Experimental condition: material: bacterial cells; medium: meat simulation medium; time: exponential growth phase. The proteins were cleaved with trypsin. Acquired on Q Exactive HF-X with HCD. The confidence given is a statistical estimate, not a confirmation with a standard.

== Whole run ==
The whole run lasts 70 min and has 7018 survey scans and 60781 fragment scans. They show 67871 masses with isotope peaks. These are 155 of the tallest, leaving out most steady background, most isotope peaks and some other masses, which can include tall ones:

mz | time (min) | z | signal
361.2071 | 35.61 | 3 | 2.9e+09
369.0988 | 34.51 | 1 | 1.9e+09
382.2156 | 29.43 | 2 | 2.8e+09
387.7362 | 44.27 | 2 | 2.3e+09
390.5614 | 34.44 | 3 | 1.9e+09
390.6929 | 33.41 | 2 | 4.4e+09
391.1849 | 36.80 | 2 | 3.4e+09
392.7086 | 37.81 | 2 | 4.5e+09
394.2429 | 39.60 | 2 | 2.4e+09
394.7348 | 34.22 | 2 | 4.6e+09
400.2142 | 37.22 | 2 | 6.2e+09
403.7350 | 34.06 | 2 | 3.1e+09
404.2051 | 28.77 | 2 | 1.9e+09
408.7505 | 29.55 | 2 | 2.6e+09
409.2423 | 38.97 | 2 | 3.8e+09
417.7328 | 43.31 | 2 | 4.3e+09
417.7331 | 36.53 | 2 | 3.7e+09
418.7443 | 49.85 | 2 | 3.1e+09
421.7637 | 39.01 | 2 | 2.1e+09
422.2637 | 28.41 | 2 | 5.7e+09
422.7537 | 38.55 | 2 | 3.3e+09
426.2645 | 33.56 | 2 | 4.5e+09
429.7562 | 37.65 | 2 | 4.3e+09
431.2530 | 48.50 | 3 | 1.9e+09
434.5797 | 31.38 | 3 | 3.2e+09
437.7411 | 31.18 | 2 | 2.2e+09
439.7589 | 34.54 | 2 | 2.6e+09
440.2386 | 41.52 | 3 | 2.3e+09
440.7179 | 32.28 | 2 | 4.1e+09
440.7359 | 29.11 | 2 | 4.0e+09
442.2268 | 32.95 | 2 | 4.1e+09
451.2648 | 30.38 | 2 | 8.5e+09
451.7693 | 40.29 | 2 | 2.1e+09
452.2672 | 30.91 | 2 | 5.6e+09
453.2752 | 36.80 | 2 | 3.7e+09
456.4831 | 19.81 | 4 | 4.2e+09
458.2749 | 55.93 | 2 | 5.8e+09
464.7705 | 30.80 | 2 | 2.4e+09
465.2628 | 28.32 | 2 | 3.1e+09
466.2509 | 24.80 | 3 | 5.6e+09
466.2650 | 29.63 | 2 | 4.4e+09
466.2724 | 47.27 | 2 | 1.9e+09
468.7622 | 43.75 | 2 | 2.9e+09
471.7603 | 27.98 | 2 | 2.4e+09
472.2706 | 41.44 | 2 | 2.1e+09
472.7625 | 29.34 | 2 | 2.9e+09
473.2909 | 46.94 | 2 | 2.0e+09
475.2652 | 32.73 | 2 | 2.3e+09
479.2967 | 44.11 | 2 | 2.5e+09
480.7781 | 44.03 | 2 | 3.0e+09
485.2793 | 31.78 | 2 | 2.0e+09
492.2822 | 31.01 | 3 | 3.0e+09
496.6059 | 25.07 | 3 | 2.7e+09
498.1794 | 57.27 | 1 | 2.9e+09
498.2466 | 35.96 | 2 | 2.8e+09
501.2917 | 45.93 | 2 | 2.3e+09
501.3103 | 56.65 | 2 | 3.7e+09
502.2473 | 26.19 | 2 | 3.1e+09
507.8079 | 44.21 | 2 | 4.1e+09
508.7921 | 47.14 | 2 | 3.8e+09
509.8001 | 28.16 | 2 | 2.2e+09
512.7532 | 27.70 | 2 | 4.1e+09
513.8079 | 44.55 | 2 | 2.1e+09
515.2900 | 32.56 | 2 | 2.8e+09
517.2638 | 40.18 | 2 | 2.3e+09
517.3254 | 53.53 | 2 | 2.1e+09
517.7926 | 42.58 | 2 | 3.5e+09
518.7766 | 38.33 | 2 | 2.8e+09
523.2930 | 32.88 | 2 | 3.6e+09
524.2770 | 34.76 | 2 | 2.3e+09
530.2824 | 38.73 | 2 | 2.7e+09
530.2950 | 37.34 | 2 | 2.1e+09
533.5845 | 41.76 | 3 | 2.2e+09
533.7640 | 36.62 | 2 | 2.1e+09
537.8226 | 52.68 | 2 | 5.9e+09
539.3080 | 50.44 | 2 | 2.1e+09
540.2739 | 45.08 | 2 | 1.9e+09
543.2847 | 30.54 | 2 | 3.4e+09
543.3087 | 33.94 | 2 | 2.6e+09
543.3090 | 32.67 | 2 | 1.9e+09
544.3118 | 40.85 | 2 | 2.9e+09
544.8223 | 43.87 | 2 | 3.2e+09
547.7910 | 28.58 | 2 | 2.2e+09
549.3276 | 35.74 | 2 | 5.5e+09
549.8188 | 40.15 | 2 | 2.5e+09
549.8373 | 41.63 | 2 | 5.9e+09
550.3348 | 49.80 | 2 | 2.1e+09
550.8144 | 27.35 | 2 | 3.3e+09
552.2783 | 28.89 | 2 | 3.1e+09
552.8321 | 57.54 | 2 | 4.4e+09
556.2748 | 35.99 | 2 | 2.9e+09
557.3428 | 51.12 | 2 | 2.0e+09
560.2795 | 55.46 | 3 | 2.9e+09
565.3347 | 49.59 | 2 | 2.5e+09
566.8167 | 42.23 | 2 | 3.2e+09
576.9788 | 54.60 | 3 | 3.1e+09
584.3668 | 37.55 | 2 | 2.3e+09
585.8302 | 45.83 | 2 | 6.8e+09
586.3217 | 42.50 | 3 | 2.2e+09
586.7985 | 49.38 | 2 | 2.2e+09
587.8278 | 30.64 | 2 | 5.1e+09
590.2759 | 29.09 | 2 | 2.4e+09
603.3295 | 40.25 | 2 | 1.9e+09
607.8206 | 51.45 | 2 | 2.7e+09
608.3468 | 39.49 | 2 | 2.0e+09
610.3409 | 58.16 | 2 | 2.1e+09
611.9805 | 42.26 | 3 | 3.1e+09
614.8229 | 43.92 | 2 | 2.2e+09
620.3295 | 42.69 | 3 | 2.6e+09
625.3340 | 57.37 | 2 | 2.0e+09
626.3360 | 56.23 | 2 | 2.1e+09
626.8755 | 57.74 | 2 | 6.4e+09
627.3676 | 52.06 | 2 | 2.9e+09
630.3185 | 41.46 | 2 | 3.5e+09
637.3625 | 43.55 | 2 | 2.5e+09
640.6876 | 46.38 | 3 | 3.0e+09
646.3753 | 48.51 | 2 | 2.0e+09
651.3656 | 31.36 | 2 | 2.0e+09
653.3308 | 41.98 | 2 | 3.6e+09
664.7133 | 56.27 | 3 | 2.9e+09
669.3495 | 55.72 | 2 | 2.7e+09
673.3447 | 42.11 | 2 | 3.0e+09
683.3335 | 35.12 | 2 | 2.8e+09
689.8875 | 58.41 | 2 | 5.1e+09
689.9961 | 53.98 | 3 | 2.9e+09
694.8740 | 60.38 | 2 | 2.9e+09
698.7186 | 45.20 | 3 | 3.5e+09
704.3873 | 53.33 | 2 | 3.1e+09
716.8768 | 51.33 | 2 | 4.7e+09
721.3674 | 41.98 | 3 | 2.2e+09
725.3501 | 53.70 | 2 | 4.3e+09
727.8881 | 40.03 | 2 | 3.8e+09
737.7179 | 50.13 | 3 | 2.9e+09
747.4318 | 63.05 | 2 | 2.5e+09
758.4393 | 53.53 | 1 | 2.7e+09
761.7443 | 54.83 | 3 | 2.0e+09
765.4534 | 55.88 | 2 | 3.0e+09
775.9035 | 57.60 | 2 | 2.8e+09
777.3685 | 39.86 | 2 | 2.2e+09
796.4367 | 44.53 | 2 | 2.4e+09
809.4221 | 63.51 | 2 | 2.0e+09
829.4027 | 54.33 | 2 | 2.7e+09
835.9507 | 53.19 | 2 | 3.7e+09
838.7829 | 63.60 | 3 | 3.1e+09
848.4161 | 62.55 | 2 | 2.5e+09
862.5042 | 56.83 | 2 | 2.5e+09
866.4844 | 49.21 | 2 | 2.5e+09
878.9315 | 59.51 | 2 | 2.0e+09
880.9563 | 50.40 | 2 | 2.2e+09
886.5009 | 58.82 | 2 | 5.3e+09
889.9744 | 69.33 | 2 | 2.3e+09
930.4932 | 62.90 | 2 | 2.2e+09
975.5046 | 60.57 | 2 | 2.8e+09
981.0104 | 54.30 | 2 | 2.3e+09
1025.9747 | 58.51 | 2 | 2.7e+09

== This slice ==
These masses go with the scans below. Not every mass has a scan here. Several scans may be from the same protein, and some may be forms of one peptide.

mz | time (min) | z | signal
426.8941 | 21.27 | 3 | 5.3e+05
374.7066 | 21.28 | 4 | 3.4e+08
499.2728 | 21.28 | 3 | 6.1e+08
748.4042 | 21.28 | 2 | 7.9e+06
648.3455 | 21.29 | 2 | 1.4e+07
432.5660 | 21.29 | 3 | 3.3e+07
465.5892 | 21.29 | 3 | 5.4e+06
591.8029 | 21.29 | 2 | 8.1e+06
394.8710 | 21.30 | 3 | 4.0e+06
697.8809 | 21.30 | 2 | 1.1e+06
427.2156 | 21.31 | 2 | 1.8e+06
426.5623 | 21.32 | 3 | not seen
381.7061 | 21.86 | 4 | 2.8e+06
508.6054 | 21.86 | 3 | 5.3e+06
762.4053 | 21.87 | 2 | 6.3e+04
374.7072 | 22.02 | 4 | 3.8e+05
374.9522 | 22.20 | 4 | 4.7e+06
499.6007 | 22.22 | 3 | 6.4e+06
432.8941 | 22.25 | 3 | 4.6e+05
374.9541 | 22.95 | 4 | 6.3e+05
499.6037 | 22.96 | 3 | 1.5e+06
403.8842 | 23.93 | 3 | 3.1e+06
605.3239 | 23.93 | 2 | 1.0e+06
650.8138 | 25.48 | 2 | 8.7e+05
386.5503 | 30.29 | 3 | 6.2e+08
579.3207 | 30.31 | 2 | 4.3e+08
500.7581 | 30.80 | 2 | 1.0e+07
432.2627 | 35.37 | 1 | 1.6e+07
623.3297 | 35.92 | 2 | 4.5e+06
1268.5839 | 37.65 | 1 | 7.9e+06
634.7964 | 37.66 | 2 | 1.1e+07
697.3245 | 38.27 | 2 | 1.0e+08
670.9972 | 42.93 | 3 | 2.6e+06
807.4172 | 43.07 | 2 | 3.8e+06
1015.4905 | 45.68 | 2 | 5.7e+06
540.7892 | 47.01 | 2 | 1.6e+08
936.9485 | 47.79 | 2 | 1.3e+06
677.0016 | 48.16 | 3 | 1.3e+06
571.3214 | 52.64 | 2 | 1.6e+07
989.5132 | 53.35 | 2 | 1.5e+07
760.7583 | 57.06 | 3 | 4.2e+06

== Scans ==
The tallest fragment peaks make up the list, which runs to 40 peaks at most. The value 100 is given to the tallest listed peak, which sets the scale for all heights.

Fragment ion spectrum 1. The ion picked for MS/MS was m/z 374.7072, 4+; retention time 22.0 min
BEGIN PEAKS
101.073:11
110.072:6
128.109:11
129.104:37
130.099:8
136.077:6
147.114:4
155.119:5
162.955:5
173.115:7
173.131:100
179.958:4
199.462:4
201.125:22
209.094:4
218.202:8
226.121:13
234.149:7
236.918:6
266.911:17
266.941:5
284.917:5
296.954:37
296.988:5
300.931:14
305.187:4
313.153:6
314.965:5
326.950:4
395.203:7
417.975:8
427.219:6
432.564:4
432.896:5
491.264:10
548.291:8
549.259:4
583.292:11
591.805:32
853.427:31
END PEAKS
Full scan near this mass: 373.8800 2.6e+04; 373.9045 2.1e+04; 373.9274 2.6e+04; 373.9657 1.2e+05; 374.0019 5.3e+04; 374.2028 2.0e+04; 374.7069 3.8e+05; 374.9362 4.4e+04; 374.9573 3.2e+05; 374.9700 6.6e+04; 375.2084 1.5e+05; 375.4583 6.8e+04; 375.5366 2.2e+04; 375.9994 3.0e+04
Likeliest peptide: TVLSNKPEQGHASK
Est. probability: 0.99
Alternatives: none
Fragment annotation:
y1 +K 147.11
y2 +S 234.15
y3 +A 305.19
y8 853.43
y8++ 427.22
y9++ +K 491.26
y10++ +N 548.29
y11++ +S 591.81
y12+++ +L 432.56
b2 +TV 201.13
y1-H2O 129.10
y11-NH3++ 583.29
a2 173.13
imm(Q) 101.07
imm(H) 110.07
y12+++ isotope 432.90

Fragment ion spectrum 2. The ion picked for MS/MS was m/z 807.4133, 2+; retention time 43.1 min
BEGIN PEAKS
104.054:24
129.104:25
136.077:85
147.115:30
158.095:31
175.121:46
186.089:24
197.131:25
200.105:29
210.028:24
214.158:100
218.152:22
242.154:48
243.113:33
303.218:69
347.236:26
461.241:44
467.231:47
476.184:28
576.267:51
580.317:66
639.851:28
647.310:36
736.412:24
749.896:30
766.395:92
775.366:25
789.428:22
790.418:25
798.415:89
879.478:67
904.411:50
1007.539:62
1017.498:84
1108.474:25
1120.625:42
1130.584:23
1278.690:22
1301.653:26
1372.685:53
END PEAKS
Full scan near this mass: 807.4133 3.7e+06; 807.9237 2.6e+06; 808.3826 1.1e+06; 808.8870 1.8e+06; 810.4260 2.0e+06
Likeliest peptide: DGYSALQLGYQDKR
Est. probability: 0.99
Alternatives: none
Fragment annotation:
y1 +R 175.12
y2 +K 303.22
y6 766.40
y7 +L 879.48
y8 +Q 1007.54
y9 +L 1120.63
y11 +SA 1278.69
y11++ 639.85
y13++ +GY 749.90
y1-NH3 158.10
b5-H2O 476.18
imm(Y) 136.08

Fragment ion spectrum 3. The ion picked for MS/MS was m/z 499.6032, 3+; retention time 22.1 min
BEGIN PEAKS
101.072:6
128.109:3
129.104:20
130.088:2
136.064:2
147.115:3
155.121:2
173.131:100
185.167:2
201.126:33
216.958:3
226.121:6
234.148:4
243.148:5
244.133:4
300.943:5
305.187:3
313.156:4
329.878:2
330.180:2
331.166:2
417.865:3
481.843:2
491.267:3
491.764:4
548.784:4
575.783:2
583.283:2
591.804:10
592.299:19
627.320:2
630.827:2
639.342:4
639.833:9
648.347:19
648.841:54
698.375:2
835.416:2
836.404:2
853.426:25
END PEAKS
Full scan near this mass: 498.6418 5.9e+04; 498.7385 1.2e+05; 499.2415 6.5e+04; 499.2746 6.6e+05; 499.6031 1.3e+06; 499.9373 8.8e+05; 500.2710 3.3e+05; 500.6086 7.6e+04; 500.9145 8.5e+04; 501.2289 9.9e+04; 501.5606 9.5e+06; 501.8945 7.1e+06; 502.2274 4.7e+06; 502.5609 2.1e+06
Compared with scan 1, the neutral mass is about 0.99 Da heavier. Shared peaks include scan 1's b2, y1, y2, y3, y8 and y9++. Shifted by that mass, divided by the ion's charge: that scan's y10++ to 548.78, y11++ to 592.30.
Likeliest peptide: TVLSN(deam)KPEQGHASK
Est. probability: 0.98
Alternatives: none
Fragment annotation:
y1 +K 147.12
y2 +S 234.15
y3 +A 305.19
y8 853.43
y9++ +K 491.27
y10++ +N(deam) 548.78
y11++ +S 592.30
y12++ +L 648.84
y13++ +V 698.38
b2 +TV 201.13
y1-H2O 129.10
y1-NH3 130.09
y8-H2O 835.42
y8-NH3 836.40
y12-H2O++ 639.83
a2 173.13
int N(deam)K 244.13
int SN(deam)K-H2O 313.16
int SN(deam)K 331.17
imm(Q) 101.07

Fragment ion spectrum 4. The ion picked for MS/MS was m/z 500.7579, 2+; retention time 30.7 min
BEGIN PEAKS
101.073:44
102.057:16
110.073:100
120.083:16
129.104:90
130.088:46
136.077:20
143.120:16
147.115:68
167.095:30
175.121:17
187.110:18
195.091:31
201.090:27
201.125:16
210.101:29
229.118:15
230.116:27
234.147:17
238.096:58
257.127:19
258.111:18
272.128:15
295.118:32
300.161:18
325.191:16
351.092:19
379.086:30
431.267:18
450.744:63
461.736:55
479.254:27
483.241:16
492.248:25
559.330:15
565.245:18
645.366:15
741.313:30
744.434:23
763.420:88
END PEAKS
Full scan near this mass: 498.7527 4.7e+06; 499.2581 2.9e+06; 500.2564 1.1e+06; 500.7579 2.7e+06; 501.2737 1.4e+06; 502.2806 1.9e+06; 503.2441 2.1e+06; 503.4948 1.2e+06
Likeliest peptide: (carb)-GHGFQGNIK
Est. probability: 0.80
Alternatives: none
Fragment annotation:
y1 +K 147.12
y4 +GNI 431.27
y5 +Q 559.33
y7 +GF 763.42
y8++ +H 450.74
b2 +(carb)-GH 238.10
b3 +G 295.12
b7 741.31
y1-H2O 129.10
y1-NH3 130.09
a2 210.10
prec-NH3++ 492.25
int HG-CO 167.10
int HG 195.09
imm(Q) 101.07
imm(H) 110.07
imm(F) 120.08

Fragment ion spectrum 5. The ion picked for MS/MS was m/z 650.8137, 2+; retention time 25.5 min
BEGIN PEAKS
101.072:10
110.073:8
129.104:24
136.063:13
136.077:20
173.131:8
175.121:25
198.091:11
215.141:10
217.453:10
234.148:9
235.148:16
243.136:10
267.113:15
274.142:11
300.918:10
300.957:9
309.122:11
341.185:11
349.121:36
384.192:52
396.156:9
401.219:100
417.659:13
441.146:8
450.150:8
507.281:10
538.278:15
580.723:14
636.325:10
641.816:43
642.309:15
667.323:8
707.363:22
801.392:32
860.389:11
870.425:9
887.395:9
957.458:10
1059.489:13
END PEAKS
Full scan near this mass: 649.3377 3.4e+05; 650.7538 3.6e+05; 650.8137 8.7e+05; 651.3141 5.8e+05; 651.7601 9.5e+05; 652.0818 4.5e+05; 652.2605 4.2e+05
Likeliest peptide: QSQSYAESSVSK
Est. probability: 0.99
Alternatives: none
Fragment annotation:
y2 +SK 234.15
y5 +SSV 507.28
y6 +E 636.33
y7 +A 707.36
y8 +Y 870.43
y9 +S 957.46
y1-H2O 129.10
b2-H2O 198.09
a1 101.07
imm(Y) 136.08

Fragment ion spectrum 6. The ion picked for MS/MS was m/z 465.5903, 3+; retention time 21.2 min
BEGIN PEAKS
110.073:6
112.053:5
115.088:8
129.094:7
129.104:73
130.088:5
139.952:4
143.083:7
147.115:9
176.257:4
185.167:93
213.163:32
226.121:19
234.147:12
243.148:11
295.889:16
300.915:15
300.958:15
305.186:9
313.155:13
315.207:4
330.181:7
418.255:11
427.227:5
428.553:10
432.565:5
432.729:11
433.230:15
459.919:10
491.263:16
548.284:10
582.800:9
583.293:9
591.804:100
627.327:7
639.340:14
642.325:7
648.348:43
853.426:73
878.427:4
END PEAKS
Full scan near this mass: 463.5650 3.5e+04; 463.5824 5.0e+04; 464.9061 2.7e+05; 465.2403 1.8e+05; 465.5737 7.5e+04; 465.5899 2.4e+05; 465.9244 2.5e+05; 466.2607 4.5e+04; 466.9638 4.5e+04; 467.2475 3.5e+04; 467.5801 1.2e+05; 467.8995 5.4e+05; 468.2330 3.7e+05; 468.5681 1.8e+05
Compared with scan 1, the neutral mass is about 101.05 Da lighter. Recurring here: scan 1's y1, y2, y3, y8, y9++, y10++, y11++ and y12+++.
Likeliest peptide: VLSNKPEQGHASK
Est. probability: 0.99
Alternatives: none
Fragment annotation:
y1 +K 147.12
y2 +S 234.15
y3 +A 305.19
y6 +QGH 627.33
y8 +PE 853.43
y9++ +K 491.26
y10++ +N 548.28
y11++ +S 591.80
y12++ +L 648.35
y12+++ 432.57
b2 +VL 213.16
y1-H2O 129.10
y1-NH3 130.09
y11-H2O++ 582.80
y11-NH3++ 583.29
y12-H2O++ 639.34
a2 185.17
prec-NH3+++ 459.92
int NK 243.15
int SNK 330.18
imm(H) 110.07

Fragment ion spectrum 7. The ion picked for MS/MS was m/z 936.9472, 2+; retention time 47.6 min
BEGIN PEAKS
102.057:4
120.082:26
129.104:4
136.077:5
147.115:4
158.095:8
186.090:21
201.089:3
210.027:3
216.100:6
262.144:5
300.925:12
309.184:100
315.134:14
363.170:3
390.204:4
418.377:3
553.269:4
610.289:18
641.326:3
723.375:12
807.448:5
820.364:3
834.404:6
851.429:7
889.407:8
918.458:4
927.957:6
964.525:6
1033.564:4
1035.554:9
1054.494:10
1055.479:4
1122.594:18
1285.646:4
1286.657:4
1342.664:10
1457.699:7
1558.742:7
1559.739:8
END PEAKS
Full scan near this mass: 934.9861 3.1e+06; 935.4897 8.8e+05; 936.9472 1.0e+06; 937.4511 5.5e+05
Likeliest peptide: NAETDGYSALQLGYQDK
Est. probability: 0.99
Alternatives: none
Fragment annotation:
y1 +K 147.12
y2 +D 262.14
y3 +Q 390.20
y4 +Y 553.27
y5 +G 610.29
y6 +L 723.38
y7 +Q 851.43
y8 +L 964.53
y9 +A 1035.55
y10 +S 1122.59
y11 +Y 1285.65
y12 +G 1342.66
y13 +D 1457.70
y14 +T 1558.74
b2 +NA 186.09
b3 +E 315.13
y1-H2O 129.10
y7-NH3 834.40
a2 158.10
prec-H2O++ 927.96
int AE 201.09
imm(E) 102.06
imm(Y) 136.08
y11 isotope 1286.66
y14 isotope 1559.74

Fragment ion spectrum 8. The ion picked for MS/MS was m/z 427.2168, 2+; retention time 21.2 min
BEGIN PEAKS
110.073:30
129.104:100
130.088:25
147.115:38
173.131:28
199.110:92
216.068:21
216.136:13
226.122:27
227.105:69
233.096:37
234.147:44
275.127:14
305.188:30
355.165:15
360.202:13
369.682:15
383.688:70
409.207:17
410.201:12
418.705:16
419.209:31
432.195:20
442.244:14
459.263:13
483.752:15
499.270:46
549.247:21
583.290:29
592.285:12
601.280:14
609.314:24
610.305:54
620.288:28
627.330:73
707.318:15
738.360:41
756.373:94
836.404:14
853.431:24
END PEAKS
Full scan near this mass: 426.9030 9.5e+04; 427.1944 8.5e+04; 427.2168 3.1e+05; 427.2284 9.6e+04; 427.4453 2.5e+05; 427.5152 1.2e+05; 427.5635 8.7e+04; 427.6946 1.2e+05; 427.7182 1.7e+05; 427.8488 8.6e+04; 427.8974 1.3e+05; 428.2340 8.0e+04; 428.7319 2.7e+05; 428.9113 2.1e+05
Relative to scan 6, this peptide measures about 541.33 Da lighter. Shared peaks include that scan's y1, y2, y3 and y6.
Likeliest peptide: PEQGHASK
Est. probability: 0.99
Alternatives: none
Fragment annotation:
y1 +K 147.12
y2 +S 234.15
y3 +A 305.19
y4 +H 442.24
y5 +G 499.27
y6 +Q 627.33
y7 +E 756.37
b2 +PE 227.11
b3 +Q 355.17
b5 +GH 549.25
b5++ 275.13
b6 +A 620.29
b7 +S 707.32
y1-H2O 129.10
y1-NH3 130.09
y2-H2O 216.14
y6-H2O 609.31
y6-NH3 610.31
y7-H2O 738.36
y7-H2O++ 369.68
a2 199.11
prec-NH3++ 418.71
prec 853.43
imm(H) 110.07

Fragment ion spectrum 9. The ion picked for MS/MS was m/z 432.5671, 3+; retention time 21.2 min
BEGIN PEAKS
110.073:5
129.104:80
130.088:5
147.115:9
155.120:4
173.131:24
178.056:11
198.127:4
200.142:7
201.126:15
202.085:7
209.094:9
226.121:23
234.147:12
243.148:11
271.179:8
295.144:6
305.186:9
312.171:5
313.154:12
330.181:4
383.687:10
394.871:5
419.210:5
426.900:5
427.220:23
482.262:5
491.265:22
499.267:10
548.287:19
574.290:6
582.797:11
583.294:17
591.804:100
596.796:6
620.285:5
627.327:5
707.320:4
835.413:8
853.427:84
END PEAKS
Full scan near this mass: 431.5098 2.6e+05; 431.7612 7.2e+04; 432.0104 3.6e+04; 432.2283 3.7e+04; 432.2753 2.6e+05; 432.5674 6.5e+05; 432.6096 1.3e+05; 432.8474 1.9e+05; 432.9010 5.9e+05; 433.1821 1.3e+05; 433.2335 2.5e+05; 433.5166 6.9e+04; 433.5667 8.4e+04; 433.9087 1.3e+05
Against scan 6, the neutral mass is about 99.07 Da lighter. Recurring here: scan 6's y1, y2, y3, y6, y8, y9++, y10++ and y11++.
Likeliest peptide: LSNKPEQGHASK
Est. probability: 0.99
Alternatives: none
Fragment annotation:
y1 +K 147.12
y2 +S 234.15
y3 +A 305.19
y5 +GH 499.27
y6 +Q 627.33
y8 +PE 853.43
y8++ 427.22
y9++ +K 491.27
y10++ +N 548.29
y11++ +S 591.80
y11+++ 394.87
b2 +LS 201.13
y1-H2O 129.10
y1-NH3 130.09
y8-H2O 835.41
y9-H2O++ 482.26
y11-H2O++ 582.80
y11-NH3++ 583.29
b8-NH3++ 419.21
a2 173.13
int SN 202.09
int NK 243.15
int SNK-H2O 312.17
int SNK 330.18
int PEQGHA 620.29
imm(H) 110.07

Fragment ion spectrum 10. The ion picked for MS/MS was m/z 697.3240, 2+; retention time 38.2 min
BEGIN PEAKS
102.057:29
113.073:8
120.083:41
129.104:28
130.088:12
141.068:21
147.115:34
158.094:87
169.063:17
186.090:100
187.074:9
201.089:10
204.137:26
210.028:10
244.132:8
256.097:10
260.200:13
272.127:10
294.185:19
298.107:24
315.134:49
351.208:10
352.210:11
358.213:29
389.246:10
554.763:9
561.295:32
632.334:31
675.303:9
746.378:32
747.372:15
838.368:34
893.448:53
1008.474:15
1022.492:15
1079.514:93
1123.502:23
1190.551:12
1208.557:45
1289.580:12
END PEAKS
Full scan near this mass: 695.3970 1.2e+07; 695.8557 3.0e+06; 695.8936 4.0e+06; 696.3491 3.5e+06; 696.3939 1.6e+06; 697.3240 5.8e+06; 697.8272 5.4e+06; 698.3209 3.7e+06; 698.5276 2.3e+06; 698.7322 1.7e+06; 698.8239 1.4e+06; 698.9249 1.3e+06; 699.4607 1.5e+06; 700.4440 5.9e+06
Likeliest peptide: NAEGEFNAGDEIK
Est. probability: 0.99
Alternatives: none
Fragment annotation:
y1 +K 147.12
y2 +I 260.20
y3 +E 389.25
y5 +GD 561.30
y6 +A 632.33
y7 +N 746.38
y8 +F 893.45
y9 +E 1022.49
y10 +G 1079.51
y11 +E 1208.56
b2 +NA 186.09
b3 +E 315.13
y1-H2O 129.10
y1-NH3 130.09
y11-H2O 1190.55
b2-NH3 169.06
b3-NH3 298.11
a2 158.09
int EG 187.07
int AE 201.09
imm(E) 102.06
imm(F) 120.08

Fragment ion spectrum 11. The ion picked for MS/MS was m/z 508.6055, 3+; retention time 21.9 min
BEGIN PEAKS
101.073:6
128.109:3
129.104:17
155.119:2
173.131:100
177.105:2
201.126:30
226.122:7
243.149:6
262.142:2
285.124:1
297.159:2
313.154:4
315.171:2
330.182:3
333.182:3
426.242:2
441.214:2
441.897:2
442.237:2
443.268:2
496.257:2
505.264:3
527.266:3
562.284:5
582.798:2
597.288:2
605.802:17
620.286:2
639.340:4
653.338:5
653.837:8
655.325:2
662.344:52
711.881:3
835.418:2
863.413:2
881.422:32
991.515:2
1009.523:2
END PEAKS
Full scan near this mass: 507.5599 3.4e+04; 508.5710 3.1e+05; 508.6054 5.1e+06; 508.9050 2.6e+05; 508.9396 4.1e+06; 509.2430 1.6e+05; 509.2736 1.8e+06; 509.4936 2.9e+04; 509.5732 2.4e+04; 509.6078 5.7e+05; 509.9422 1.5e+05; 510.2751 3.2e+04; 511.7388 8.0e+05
Against scan 1, this peptide measures about 27.99 Da heavier. Recurring here: scan 1's b2. Moved by the same mass, divided by the ion's charge: that scan's y2 to 262.14, y3 to 333.18, y8 to 881.42, y8++ to 441.21, y9++ to 505.26.
Likeliest peptide: TVLSNKPEQGHAS(fo)K
Est. probability: 0.90
Alternatives: none
Fragment annotation:
y2 +S(fo)K 262.14
y3 +A 333.18
y5 +GH 527.27
y6 +Q 655.33
y8 +PE 881.42
y8++ 441.21
y9 +K 1009.52
y9++ 505.26
y10++ +N 562.28
y11++ +S 605.80
y12++ +L 662.34
y12+++ 441.90
y13++ +V 711.88
b2 +TV 201.13
y1-H2O 129.10
y3-H2O 315.17
y8-H2O 863.41
y9-H2O 991.52
y9-H2O++ 496.26
y11-NH3++ 597.29
y12-H2O++ 653.34
y12-NH3++ 653.84
b8-H2O++ 426.24
a2 173.13
int NK 243.15
int SNK 330.18
int LSNK 443.27
int PEQGHA 620.29
imm(Q) 101.07

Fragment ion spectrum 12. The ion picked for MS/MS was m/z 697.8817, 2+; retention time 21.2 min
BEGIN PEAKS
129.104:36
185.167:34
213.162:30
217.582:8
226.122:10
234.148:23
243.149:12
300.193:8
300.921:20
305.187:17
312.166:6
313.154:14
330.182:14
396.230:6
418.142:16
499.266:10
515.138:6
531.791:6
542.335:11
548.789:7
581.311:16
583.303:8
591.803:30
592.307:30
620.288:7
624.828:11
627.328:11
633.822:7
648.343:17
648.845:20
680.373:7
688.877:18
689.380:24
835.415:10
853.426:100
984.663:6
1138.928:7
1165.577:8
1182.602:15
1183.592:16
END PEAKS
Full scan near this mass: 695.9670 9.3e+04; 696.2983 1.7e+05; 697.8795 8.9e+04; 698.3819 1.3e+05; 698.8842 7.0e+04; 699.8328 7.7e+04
The same neutral mass as scan 6, at another charge and at about the same time. The peaks in common include that scan's b2, y2, y3, y6, y8, y11++ and y12++.
Likeliest peptide: VLSNKPEQGHASK
Est. probability: 0.99
Alternatives: none
Fragment annotation:
y2 +SK 234.15
y3 +A 305.19
y5 +GH 499.27
y6 +Q 627.33
y8 +PE 853.43
y11 +SNK 1182.60
y11++ 591.80
y12++ +L 648.34
b2 +VL 213.16
b3 +S 300.19
b5 +NK 542.34
b11++ 581.31
b12++ +S 624.83
y1-H2O 129.10
y8-H2O 835.42
y11-NH3 1165.58
b4-H2O 396.23
a2 185.17
prec-H2O++ 688.88
int NK 243.15
int SNK 330.18
int PEQGHA 620.29
y11++ isotope 592.31
y12++ isotope 648.85
prec-H2O++ isotope 689.38

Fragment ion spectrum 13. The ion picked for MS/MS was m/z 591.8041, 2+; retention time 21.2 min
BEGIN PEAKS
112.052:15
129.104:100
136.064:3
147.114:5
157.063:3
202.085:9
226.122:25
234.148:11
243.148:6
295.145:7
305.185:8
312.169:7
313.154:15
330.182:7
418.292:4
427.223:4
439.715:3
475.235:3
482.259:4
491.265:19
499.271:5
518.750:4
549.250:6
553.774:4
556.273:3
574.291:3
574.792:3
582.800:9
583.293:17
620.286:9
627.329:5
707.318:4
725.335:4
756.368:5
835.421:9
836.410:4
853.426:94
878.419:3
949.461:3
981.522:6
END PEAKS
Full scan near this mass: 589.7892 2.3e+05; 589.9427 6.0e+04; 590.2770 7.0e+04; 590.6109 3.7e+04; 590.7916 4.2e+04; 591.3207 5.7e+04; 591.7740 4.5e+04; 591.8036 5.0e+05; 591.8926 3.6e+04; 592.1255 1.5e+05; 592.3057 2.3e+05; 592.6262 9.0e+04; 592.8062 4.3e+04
Compared with scan 9, the neutral mass is about 113.09 Da lighter. The two peak together, so the shorter may have broken off the longer in the ion source. The peaks in common include scan 9's y1, y2, y3, y5, y6, y8 and y9++.
Likeliest peptide: SNKPEQGHASK
Est. probability: 0.99
Alternatives: none
Fragment annotation:
y1 +K 147.11
y2 +S 234.15
y3 +A 305.19
y5 +GH 499.27
y6 +Q 627.33
y7 +E 756.37
y8 +P 853.43
y9 +K 981.52
y9++ 491.27
b2 +SN 202.09
b3 +K 330.18
b5 +PE 556.27
b8 +QGH 878.42
b8++ 439.72
b9 +A 949.46
b9++ 475.24
b10++ +S 518.75
y1-H2O 129.10
y8-H2O 835.42
y8-NH3 836.41
y9-H2O++ 482.26
b3-H2O 312.17
b3-NH3 313.15
prec-H2O++ 582.80
prec-NH3++ 583.29
int NK 243.15
int PEQGH 549.25
int PEQGHA 620.29

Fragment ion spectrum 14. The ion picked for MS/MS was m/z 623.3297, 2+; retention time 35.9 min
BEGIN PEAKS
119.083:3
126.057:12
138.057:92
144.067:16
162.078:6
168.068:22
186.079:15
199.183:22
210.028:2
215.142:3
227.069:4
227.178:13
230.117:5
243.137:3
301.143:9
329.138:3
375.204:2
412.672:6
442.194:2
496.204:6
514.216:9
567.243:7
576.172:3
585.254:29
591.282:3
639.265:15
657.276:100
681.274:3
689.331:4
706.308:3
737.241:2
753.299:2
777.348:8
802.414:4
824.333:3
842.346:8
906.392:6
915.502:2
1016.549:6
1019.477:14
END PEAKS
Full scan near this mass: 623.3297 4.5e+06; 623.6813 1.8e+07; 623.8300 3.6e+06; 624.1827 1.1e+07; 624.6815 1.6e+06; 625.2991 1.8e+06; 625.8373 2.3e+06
Likeliest peptide: IILEADSENNK
Est. probability: 0.90
Alternatives: none
Fragment annotation:
y3 +NNK 375.20
y5 +SE 591.28
y6 +D 706.31
y7 +A 777.35
y8 +E 906.39
y9 +L 1019.48
b2 +II 227.18
a2 199.18
Probably co-isolated: TQTLLQQEER (2+), giving b2 230.12, y5 689.33, y6 802.41, y7 915.50, y8 1016.55

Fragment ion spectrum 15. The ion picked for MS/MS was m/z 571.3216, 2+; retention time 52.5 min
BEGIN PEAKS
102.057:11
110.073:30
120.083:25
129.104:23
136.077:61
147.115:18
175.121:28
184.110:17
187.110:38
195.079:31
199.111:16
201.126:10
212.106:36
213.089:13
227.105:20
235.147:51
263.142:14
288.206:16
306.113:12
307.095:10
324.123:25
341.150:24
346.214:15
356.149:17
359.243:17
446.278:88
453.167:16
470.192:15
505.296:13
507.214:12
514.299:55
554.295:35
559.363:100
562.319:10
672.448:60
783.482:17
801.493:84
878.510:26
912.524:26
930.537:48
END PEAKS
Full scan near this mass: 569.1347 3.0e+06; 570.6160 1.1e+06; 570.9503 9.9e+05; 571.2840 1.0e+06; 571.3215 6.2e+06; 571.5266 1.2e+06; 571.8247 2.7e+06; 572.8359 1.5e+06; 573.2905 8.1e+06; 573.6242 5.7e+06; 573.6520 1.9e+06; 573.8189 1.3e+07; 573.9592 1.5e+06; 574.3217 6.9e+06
Likeliest peptide: NPEELISALR
Est. probability: 0.99
Alternatives: none
Fragment annotation:
y1 +R 175.12
y2 +L 288.21
y3 +A 359.24
y4 +S 446.28
y5 +I 559.36
y6 +L 672.45
y7 +E 801.49
y8 +E 930.54
y9++ +P 514.30
b2 +NP 212.11
b3 +E 341.15
b4 +E 470.19
y7-H2O 783.48
y8-H2O 912.52
y9-H2O++ 505.30
b2-NH3 195.08
b3-NH3 324.12
b4-NH3 453.17
a2 184.11
prec-H2O++ 562.32
int PE-CO 199.11
int IS 201.13
int PE 227.11
int PEE 356.15
imm(E) 102.06

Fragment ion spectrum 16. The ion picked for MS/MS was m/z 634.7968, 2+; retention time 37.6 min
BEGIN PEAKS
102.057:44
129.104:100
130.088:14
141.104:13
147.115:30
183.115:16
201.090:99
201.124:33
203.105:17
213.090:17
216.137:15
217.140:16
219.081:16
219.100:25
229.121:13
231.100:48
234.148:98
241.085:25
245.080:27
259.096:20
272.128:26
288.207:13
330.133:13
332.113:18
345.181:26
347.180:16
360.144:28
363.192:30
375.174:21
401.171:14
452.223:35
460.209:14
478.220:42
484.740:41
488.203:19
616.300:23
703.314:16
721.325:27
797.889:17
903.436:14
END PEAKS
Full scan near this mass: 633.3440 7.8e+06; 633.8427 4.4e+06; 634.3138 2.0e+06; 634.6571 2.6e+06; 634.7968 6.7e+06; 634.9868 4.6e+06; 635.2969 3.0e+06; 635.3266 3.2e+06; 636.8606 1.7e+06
Likeliest peptide: M(ox)AGVSTSAVTEEA
Est. probability: 0.90
Alternatives: none
Fragment annotation:
y2 +EA 219.10
b2 +M(ox)A 219.08
b4 +GV 375.17
b8 721.33
y2-H2O 201.09
y3-H2O 330.13
b8-H2O 703.31
b10-H2O 903.44

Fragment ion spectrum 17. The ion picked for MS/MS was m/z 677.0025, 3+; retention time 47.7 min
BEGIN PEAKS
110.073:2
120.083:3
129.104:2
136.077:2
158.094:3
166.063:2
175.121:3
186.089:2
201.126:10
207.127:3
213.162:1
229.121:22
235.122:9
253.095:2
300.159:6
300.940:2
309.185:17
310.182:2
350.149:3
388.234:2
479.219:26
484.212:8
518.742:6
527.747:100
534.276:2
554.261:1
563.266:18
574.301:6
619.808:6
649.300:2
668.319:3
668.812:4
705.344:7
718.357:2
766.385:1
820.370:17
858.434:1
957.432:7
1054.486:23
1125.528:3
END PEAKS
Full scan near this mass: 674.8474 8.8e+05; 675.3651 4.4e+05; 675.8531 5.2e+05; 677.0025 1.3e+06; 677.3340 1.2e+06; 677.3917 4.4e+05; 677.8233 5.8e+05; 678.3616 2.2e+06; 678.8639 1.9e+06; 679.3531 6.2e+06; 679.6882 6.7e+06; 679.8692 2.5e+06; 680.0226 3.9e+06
Likeliest peptide: NAETDGYSALQLGYQDKR
Est. probability: 0.60
Alternatives: none
Fragment annotation:
y1 +R 175.12
y6 766.39
b2 +NA 186.09
a2 158.09
imm(Y) 136.08

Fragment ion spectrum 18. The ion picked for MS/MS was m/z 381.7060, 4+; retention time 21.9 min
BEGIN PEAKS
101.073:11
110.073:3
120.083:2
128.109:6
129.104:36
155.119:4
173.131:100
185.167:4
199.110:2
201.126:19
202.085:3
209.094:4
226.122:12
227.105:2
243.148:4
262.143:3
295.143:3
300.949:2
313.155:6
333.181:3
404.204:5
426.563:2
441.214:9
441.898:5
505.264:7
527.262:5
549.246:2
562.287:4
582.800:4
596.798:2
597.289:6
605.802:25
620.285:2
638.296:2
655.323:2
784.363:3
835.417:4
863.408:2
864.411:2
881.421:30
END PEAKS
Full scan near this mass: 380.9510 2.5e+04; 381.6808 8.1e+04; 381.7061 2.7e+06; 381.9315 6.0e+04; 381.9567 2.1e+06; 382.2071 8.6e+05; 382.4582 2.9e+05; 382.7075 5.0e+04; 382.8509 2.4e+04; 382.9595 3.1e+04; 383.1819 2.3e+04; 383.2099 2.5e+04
Same neutral mass as scan 11, in a different charge state and at about the same time. Shared peaks include that scan's y5, y6, y8, y8++, y9++, y10++, y11++ and y12+++.
Likeliest peptide: TVLSNKPEQGHAS(fo)K
Est. probability: 0.90
Alternatives: none
Fragment annotation:
y2 +S(fo)K 262.14
y3 +A 333.18
y5 +GH 527.26
y6 +Q 655.32
y7 +E 784.36
y8 +P 881.42
y8++ 441.21
y9++ +K 505.26
y10++ +N 562.29
y11++ +S 605.80
y11+++ 404.20
y12+++ +L 441.90
b2 +TV 201.13
y1-H2O 129.10
y6-NH3 638.30
y8-H2O 863.41
y11-H2O++ 596.80
y11-NH3++ 597.29
a2 173.13
int PE-CO 199.11
int SN 202.09
int PE-H2O 209.09
int PE 227.11
int NK 243.15
int PEQGH 549.25
int PEQGHA 620.29
imm(Q) 101.07
imm(H) 110.07

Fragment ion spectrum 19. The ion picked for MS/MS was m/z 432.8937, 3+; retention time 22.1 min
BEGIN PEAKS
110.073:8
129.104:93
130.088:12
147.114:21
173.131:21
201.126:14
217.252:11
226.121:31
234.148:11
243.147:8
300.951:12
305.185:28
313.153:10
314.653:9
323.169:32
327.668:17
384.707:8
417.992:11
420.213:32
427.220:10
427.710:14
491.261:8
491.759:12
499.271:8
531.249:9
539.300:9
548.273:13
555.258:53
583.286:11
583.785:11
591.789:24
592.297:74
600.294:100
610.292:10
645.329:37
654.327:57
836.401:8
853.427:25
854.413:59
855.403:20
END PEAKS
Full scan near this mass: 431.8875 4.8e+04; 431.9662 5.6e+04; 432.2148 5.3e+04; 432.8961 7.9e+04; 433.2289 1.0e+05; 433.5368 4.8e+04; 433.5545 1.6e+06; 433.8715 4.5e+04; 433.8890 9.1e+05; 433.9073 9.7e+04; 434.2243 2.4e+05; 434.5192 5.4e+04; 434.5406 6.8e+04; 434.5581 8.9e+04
Against scan 9, this peptide measures about 0.98 Da heavier. Shared peaks include scan 9's b2, y1, y2, y3 and y5. Shifted by that mass, divided by the ion's charge: scan 9's y8 to 854.41, y8++ to 427.71, y9++ to 491.76, y11++ to 592.30.
Likeliest peptide: LSNKPEQ(deam)GHASK
Est. probability: 0.85
Alternatives: LSN(deam)KPEQGHASK (confidence 0.10)
The doubt is over which residue is modified.
Fragment annotation (best match):
y1 +K 147.11
y2 +S 234.15
y3 +A 305.19
y5 +GH 499.27
y8 +PEQ(deam) 854.41
y8++ 427.71
y9++ +K 491.76
y11++ +SN 592.30
b2 +LS 201.13
y1-H2O 129.10
y1-NH3 130.09
y8-H2O 836.40
y11-H2O++ 583.29
y11-NH3++ 583.79
a2 173.13
prec-NH3+++ 427.22
imm(H) 110.07

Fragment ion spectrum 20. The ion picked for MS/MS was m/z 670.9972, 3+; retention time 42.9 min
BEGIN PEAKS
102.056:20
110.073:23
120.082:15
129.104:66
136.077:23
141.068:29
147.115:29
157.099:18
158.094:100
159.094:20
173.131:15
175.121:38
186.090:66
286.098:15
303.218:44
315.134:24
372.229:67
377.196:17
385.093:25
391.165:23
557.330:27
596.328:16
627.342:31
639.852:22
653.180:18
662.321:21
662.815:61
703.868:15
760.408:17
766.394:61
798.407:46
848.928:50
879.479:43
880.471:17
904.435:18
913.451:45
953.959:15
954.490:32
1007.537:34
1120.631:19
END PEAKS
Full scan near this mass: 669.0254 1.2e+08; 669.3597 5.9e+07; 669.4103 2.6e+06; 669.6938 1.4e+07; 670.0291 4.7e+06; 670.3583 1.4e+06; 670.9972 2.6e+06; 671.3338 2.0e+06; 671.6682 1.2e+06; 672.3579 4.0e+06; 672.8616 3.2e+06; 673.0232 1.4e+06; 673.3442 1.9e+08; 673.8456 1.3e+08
Relative to scan 2, this peptide measures about 397.16 Da heavier. Recurring here: that scan's y1, y2, y6, y7, y8, y9 and y11++.
Likeliest peptide: NAETD(-h2o)GYSALQLGYQDKR
Est. probability: 0.80
Alternatives: none
Fragment annotation:
y1 +R 175.12
y2 +K 303.22
y6 766.39
y7 +L 879.48
y8 +Q 1007.54
y9 +L 1120.63
y11++ +SA 639.85
y14++ +D(-h2o)GY 798.41
y15++ +T 848.93
y16++ +E 913.45
b2 +NA 186.09
b3 +E 315.13
a2 158.09
imm(E) 102.06
imm(Y) 136.08

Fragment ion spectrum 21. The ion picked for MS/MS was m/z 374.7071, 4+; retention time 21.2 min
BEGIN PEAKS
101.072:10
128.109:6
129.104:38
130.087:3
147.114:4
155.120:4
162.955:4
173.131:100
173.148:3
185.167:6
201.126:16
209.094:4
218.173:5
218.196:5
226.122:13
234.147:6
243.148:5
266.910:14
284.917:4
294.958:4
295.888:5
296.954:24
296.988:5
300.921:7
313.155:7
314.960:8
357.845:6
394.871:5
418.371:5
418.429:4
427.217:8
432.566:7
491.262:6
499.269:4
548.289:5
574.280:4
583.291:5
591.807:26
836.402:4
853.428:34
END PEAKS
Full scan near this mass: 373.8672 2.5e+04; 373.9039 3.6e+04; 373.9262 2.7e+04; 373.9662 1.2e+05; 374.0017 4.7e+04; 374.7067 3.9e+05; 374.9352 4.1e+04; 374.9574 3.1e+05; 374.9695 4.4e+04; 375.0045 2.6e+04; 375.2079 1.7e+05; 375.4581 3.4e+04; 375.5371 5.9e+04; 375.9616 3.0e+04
The same precursor as scan 1. Shared peaks include that scan's y1, y2, y8, y8++, y9++, y10++, y11++ and y12+++.
Likeliest peptide: TVLSNKPEQGHASK
Est. probability: 0.99
Alternatives: none
Fragment annotation:
y1 +K 147.11
y2 +S 234.15
y5 +GHA 499.27
y8 +PEQ 853.43
y8++ 427.22
y9++ +K 491.26
y10++ +N 548.29
y11++ +S 591.81
y11+++ 394.87
y12+++ +L 432.57
b2 +TV 201.13
y1-H2O 129.10
y1-NH3 130.09
y8-NH3 836.40
y11-NH3++ 583.29
a2 173.13
int NK 243.15
imm(Q) 101.07

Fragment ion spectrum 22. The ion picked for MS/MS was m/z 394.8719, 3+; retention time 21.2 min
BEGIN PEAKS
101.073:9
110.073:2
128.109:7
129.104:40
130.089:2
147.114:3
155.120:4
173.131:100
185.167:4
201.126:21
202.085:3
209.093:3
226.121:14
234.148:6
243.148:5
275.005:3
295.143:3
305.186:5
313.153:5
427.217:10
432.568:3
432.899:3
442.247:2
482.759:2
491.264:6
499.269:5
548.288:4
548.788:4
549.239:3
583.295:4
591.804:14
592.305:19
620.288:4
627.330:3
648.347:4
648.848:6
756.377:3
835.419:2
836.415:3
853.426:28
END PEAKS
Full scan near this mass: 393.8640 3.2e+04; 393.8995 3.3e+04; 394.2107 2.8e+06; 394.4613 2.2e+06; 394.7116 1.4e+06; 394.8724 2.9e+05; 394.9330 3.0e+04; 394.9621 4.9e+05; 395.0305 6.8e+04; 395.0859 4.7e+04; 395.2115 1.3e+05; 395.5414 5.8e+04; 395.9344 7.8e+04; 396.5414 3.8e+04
Same neutral mass as scan 13, in a different charge state and at about the same time. The peaks in common include scan 13's y1, y2, y3, y5, y6, y7, y8 and y9++.
Likeliest peptide: SNKPEQGHASK
Est. probability: 0.99
Alternatives: none
Fragment annotation:
y1 +K 147.11
y2 +S 234.15
y3 +A 305.19
y4 +H 442.25
y5 +G 499.27
y6 +Q 627.33
y7 +E 756.38
y8 +P 853.43
y8++ 427.22
y9++ +K 491.26
y10++ +N 548.29
b2 +SN 202.09
y1-H2O 129.10
y1-NH3 130.09
y8-H2O 835.42
b3-NH3 313.15
prec++ 591.80
int PEQGHA 620.29
imm(Q) 101.07
imm(H) 110.07
y10++ isotope 548.79
prec++ isotope 592.31

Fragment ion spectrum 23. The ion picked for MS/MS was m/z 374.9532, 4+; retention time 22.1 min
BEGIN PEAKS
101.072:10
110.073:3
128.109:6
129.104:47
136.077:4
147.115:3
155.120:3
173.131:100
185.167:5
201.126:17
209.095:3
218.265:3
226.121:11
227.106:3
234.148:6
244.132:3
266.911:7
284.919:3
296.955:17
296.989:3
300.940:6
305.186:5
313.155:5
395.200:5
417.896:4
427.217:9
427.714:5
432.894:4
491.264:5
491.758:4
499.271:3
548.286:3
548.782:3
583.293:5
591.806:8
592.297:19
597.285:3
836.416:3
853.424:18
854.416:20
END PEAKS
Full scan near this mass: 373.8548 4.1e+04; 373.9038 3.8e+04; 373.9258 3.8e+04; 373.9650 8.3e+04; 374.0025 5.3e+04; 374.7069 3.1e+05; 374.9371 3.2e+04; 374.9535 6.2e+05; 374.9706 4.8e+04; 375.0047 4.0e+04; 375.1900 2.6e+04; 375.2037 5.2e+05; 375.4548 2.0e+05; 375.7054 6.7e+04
The same neutral mass as scan 3, in a different charge state and at about the same time. Shared peaks include scan 3's b2, y1, y2, y3, y8, y9++, y10++ and y11++.
Likeliest peptide: TVLSN(deam)KPEQGHASK
Est. probability: 0.90
Alternatives: none
Fragment annotation:
y1 +K 147.12
y2 +S 234.15
y3 +A 305.19
y5 +GH 499.27
y8 +PEQ 853.42
y8++ 427.22
y9++ +K 491.26
y10++ +N(deam) 548.78
y11++ +S 592.30
y11+++ 395.20
y12+++ +L 432.89
b2 +TV 201.13
y1-H2O 129.10
y11-H2O++ 583.29
a2 173.13
int PE-H2O 209.10
int PE 227.11
int N(deam)K 244.13
imm(Q) 101.07
imm(H) 110.07

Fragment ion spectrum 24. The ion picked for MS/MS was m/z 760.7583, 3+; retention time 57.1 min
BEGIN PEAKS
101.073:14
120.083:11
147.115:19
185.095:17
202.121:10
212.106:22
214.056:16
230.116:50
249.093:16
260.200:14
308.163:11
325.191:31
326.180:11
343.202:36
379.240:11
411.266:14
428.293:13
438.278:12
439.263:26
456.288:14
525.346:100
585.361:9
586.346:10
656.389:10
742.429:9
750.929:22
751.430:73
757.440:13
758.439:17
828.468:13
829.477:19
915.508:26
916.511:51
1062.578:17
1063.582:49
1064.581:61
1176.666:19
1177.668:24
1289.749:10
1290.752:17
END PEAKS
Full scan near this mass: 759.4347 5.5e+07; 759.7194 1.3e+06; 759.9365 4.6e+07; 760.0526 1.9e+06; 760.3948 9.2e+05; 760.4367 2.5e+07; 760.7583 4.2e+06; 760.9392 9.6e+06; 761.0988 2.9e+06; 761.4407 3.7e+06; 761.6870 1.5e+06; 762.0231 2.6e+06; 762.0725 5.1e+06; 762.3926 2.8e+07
Likeliest peptide: unidentified

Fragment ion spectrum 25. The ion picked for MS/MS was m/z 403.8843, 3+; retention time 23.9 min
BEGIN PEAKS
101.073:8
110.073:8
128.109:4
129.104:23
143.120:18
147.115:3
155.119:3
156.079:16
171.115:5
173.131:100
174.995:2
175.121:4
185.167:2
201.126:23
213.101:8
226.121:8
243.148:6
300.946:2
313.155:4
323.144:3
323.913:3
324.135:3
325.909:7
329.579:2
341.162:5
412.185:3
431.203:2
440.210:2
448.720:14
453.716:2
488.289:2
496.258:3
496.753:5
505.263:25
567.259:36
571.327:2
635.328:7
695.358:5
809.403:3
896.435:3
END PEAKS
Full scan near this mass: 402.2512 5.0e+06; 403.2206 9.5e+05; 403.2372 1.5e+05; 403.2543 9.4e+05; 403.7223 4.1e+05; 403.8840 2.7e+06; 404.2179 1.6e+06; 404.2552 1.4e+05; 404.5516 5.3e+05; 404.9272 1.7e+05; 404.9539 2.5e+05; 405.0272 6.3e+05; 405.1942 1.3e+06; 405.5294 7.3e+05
Against scan 21, this peptide measures about 286.17 Da lighter. The peaks in common include that scan's b2. Shifted by that mass, divided by the ion's charge: that scan's y5 to 213.10 (y2 here), y8 to 567.26 (y5 here), y11++ to 448.72 (y8++ here).
Likeliest peptide: TVLSNKPEQGH
Est. probability: 0.99
Alternatives: none
Fragment annotation:
y1 +H 156.08
y2 +G 213.10
y3 +Q 341.16
y5 +PE 567.26
y6 +K 695.36
y7 +N 809.40
y8 +S 896.44
y8++ 448.72
y9++ +L 505.26
b2 +TV 201.13
y3-NH3 324.14
y8-NH3++ 440.21
y9-H2O++ 496.26
y9-NH3++ 496.75
a2 173.13
int NK 243.15
int PEQG 412.19
imm(Q) 101.07
imm(H) 110.07

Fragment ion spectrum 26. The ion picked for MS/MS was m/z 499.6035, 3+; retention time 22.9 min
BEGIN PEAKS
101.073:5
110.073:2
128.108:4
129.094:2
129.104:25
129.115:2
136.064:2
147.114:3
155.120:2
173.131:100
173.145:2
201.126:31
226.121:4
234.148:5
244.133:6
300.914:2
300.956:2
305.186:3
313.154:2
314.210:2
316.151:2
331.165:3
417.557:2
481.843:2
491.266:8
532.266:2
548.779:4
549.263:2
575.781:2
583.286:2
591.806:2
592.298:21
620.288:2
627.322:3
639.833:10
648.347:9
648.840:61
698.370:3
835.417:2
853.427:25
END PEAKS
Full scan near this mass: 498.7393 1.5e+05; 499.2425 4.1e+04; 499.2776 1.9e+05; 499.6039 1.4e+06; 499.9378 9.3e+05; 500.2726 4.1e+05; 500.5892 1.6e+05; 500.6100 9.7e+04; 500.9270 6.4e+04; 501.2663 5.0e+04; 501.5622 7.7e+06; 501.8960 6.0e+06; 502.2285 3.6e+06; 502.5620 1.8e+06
The same precursor as scan 3. Shared peaks include scan 3's y2, y3, y8, y9++, y10++, y11++, y12++ and y13++.
Likeliest peptide: TVLSN(deam)KPEQGHASK
Est. probability: 0.99
Alternatives: none
Fragment annotation:
y1 +K 147.11
y2 +S 234.15
y3 +A 305.19
y6 +QGH 627.32
y8 +PE 853.43
y9++ +K 491.27
y10++ +N(deam) 548.78
y11++ +S 592.30
y12++ +L 648.84
y13++ +V 698.37
b2 +TV 201.13
b3 +L 314.21
y1-H2O 129.10
y8-H2O 835.42
y11-H2O++ 583.29
y12-H2O++ 639.83
a2 173.13
int N(deam)K 244.13
int SN(deam)K-H2O 313.15
int SN(deam)K 331.17
int PEQGHA 620.29
imm(Q) 101.07
imm(H) 110.07

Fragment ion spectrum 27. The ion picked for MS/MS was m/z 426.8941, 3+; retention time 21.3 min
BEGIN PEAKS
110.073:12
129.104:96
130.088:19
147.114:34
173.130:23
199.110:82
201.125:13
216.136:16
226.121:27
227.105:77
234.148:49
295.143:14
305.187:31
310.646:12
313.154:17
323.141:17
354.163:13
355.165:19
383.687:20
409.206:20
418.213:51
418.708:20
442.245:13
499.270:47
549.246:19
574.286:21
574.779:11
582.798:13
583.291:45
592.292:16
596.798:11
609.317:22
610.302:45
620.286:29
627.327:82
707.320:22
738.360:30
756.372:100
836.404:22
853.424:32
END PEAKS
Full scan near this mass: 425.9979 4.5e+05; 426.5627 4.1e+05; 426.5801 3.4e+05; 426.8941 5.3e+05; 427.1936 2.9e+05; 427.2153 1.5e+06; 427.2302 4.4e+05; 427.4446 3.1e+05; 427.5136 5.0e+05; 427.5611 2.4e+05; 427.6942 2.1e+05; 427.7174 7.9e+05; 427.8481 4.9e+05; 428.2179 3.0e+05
Against scan 9, the neutral mass is about 17.02 Da lighter. Recurring here: scan 9's b2, y1, y2, y3, y5, y6 and y8. Shifted by that mass, divided by the ion's charge: that scan's y11++ to 583.29.
Likeliest peptide: LSN(-nh3)KPEQGHASK
Est. probability: 0.70
Alternatives: none
Fragment annotation:
y1 +K 147.11
y2 +S 234.15
y3 +A 305.19
y4 +H 442.25
y5 +G 499.27
y6 +Q 627.33
y7 +E 756.37
y8 +P 853.42
y11++ +SN(-nh3)K 583.29
b2 +LS 201.13
y1-H2O 129.10
y1-NH3 130.09
y2-H2O 216.14
y6-H2O 609.32
y6-NH3 610.30
y7-H2O 738.36
y8-NH3 836.40
y8-H2O++ 418.21
y8-NH3++ 418.71
y11-H2O++ 574.29
y11-NH3++ 574.78
a2 173.13
int PE-CO 199.11
int N(-nh3)K 226.12
int PE 227.11
int SN(-nh3)K-H2O 295.14
int SN(-nh3)K 313.15
int PEQ 355.17
int PEQGH 549.25
int PEQGHA 620.29
imm(H) 110.07

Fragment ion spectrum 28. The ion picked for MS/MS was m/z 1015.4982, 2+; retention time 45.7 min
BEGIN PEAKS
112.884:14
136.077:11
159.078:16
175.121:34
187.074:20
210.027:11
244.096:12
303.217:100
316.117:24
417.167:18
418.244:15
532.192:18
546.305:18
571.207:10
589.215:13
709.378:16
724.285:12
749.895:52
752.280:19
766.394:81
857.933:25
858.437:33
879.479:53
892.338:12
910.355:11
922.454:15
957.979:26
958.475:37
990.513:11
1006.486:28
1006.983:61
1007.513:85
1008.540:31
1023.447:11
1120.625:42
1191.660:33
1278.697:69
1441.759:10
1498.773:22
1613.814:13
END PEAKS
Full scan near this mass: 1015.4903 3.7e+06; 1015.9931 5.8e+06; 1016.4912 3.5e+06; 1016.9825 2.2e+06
Against scan 2, the neutral mass is about 416.17 Da heavier. Shared peaks include scan 2's y1, y2, y6, y7, y9, y11 and y13++.
Likeliest peptide: N(deam)AETDGYSALQLGYQDKR
Est. probability: 0.90
Alternatives: none
Fragment annotation:
y1 +R 175.12
y2 +K 303.22
y3 +D 418.24
y4 +Q 546.31
y5 +Y 709.38
y6 +G 766.39
y7 +L 879.48
y9 +LQ 1120.63
y10 +A 1191.66
y11 +S 1278.70
y12 +Y 1441.76
y13 +G 1498.77
y13++ 749.90
y14 +D 1613.81
y15++ +T 857.93
y16++ +E 922.45
y17++ +A 957.98
b2 +N(deam)A 187.07
b3 +E 316.12
b4 +T 417.17
b5 +D 532.19
b6 +G 589.22
b7 +Y 752.28
b9 +SA 910.36
b10 +L 1023.45
y8-NH3 990.51
b6-H2O 571.21
b9-H2O 892.34
a2 159.08
a7 724.29
prec-H2O++ 1006.49
prec-NH3++ 1006.98
int QD 244.10
imm(Y) 136.08
y15++ isotope 858.44
y17++ isotope 958.48

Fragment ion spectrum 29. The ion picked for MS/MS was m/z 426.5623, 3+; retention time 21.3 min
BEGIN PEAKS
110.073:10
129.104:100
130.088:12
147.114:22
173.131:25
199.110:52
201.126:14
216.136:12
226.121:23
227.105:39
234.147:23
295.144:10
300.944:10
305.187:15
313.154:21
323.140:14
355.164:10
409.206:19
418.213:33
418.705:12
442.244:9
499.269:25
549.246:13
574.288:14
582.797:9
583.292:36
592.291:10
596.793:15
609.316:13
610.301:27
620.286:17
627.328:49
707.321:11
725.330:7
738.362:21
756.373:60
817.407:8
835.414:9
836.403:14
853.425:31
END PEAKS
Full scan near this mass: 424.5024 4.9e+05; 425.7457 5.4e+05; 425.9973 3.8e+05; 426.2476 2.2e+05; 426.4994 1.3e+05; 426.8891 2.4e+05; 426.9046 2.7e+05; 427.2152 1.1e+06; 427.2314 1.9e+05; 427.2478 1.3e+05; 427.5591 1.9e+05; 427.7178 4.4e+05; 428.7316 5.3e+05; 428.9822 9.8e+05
Likeliest peptide: no confident match

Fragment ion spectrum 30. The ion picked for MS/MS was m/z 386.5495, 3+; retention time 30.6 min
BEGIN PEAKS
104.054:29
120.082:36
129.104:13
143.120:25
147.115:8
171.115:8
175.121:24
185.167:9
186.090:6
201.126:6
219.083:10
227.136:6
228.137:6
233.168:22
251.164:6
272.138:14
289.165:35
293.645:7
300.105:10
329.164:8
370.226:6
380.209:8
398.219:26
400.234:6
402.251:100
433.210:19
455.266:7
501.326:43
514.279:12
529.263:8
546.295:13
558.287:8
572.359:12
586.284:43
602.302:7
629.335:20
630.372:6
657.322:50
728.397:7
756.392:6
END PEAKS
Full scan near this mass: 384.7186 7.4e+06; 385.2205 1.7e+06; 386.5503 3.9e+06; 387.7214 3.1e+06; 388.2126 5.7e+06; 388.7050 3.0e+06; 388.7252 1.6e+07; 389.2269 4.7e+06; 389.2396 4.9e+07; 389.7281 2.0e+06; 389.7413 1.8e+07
Likeliest peptide: RPGSMGAVINR
Est. probability: 0.99
Alternatives: none
Fragment annotation:
y1 +R 175.12
y2 +N 289.17
y3 +I 402.25
y4 +V 501.33
y4++ 251.16
y5 +A 572.36
b4 398.22
b5 +M 529.26
b6 +G 586.28
b6++ 293.65
b7 +A 657.32
b7++ 329.16
b8 +V 756.39
y2-NH3 272.14
b4-H2O 380.21
a4 370.23
a6 558.29
a8 728.40
int AV-CO 143.12
int AV 171.12
int SM 219.08
int IN 228.14
imm(M) 104.05

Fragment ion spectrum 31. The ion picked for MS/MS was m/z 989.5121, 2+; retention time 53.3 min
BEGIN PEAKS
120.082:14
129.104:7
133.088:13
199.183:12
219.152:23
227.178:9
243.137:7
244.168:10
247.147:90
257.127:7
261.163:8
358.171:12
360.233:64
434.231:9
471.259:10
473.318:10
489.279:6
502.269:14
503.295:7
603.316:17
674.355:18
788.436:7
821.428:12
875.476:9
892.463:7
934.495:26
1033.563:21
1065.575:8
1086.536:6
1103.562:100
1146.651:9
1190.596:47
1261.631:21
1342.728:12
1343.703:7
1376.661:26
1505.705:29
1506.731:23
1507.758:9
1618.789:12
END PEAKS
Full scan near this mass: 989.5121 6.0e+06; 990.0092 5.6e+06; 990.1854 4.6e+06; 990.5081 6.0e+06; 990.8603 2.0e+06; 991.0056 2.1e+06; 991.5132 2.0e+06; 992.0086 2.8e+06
Likeliest peptide: VFIIEDASPNAFATGNSPK
Est. probability: 0.99
Alternatives: none
Fragment annotation:
y2 +PK 244.17
y5 +GNS 502.27
y6 +T 603.32
y7 +A 674.36
y8 +F 821.43
y9 +A 892.46
y11 +PN 1103.56
y12 +S 1190.60
y13 +A 1261.63
y14 +D 1376.66
y15 +E 1505.71
y16 +I 1618.79
b2 +VF 247.15
b3 +I 360.23
b4 +I 473.32
b7 +EDA 788.44
y1-H2O 129.10
y11-NH3 1086.54
a2 219.15
int II-CO 199.18
int II 227.18
int IE 243.14
int FI 261.16
int FIIE 503.30
imm(F) 120.08

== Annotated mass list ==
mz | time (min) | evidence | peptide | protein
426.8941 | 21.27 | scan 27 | LSN(-nh3)KPEQGHASK (uncertain) | rplC, if the peptide is right
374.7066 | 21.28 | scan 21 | TVLSNKPEQGHASK | rplC
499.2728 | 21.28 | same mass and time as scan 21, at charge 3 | TVLSNKPEQGHASK | rplC
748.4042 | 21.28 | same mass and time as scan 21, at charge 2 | TVLSNKPEQGHASK | rplC
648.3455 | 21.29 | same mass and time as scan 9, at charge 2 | LSNKPEQGHASK | rplC
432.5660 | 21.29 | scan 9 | LSNKPEQGHASK | rplC
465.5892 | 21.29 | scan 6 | VLSNKPEQGHASK | rplC
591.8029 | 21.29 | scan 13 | SNKPEQGHASK | rplC
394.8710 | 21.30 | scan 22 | SNKPEQGHASK | rplC
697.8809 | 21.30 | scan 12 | VLSNKPEQGHASK | rplC
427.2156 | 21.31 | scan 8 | PEQGHASK | rplC
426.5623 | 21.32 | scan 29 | unassigned | -
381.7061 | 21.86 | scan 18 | TVLSNKPEQGHAS(fo)K | rplC
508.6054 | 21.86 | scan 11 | TVLSNKPEQGHAS(fo)K | rplC
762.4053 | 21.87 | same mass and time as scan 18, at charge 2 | TVLSNKPEQGHAS(fo)K | rplC
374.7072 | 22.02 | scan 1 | TVLSNKPEQGHASK | rplC
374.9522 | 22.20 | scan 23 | TVLSN(deam)KPEQGHASK | rplC
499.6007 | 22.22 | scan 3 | TVLSN(deam)KPEQGHASK | rplC
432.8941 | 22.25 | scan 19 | LSNKPEQ(deam)GHASK (site uncertain) | rplC
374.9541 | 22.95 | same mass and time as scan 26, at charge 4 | TVLSN(deam)KPEQGHASK | rplC
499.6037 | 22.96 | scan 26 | TVLSN(deam)KPEQGHASK | rplC
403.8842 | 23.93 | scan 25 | TVLSNKPEQGH | rplC
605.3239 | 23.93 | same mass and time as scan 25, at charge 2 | TVLSNKPEQGH | rplC
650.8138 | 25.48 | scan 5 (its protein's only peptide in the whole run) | QSQSYAESSVSK | DHA2 family efflux MFS transporter permease subunit (A0AB35FX64) (rests on one peptide)
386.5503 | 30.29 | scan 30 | RPGSMGAVINR | rplC
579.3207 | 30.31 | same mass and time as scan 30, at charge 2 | RPGSMGAVINR | rplC
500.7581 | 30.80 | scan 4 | (carb)-GHGFQGNIK (uncertain) | rplC, if the peptide is right
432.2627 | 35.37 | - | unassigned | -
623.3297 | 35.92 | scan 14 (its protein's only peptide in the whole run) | IILEADSENNK | GNAT family N-acetyltransferase (A0AB35G1K1) (rests on one peptide)
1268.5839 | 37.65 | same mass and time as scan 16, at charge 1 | M(ox)AGVSTSAVTEEA | rplC
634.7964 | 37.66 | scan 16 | M(ox)AGVSTSAVTEEA | rplC
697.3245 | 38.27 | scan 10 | NAEGEFNAGDEIK | rplC
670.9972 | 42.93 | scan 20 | NAETD(-h2o)GYSALQLGYQDKR (uncertain) | rplC, if the peptide is right
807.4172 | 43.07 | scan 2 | DGYSALQLGYQDKR | rplC
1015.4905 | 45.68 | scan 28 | N(deam)AETDGYSALQLGYQDKR | rplC
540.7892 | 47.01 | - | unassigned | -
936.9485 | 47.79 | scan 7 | NAETDGYSALQLGYQDK | rplC
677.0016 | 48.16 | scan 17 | NAETDGYSALQLGYQDKR (uncertain) | rplC, if the peptide is right
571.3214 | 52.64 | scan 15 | NPEELISALR | htpX
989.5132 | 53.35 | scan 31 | VFIIEDASPNAFATGNSPK | htpX
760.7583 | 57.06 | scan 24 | unassigned | -

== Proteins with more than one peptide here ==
- Scans 1, 2, 3, 6, 7, 8, 9, 10, 11, 12, 13, 16, 18, 19, 21, 22, 23, 25, 26, 28 and 30: 12 peptides of Large ribosomal subunit protein uL3 (rplC, A0AB35FZU8). These scans cover residues 40-71, 85-97, 141-151 and 215-227 of its 227 residues. Scans 4, 17, 20 and 27 may belong here too.
- Scans 15 and 31: 2 peptides of Protease HtpX homolog (htpX, A0AB35FZ12). These scans cover residues 101-119 and 243-252 of its 299 residues.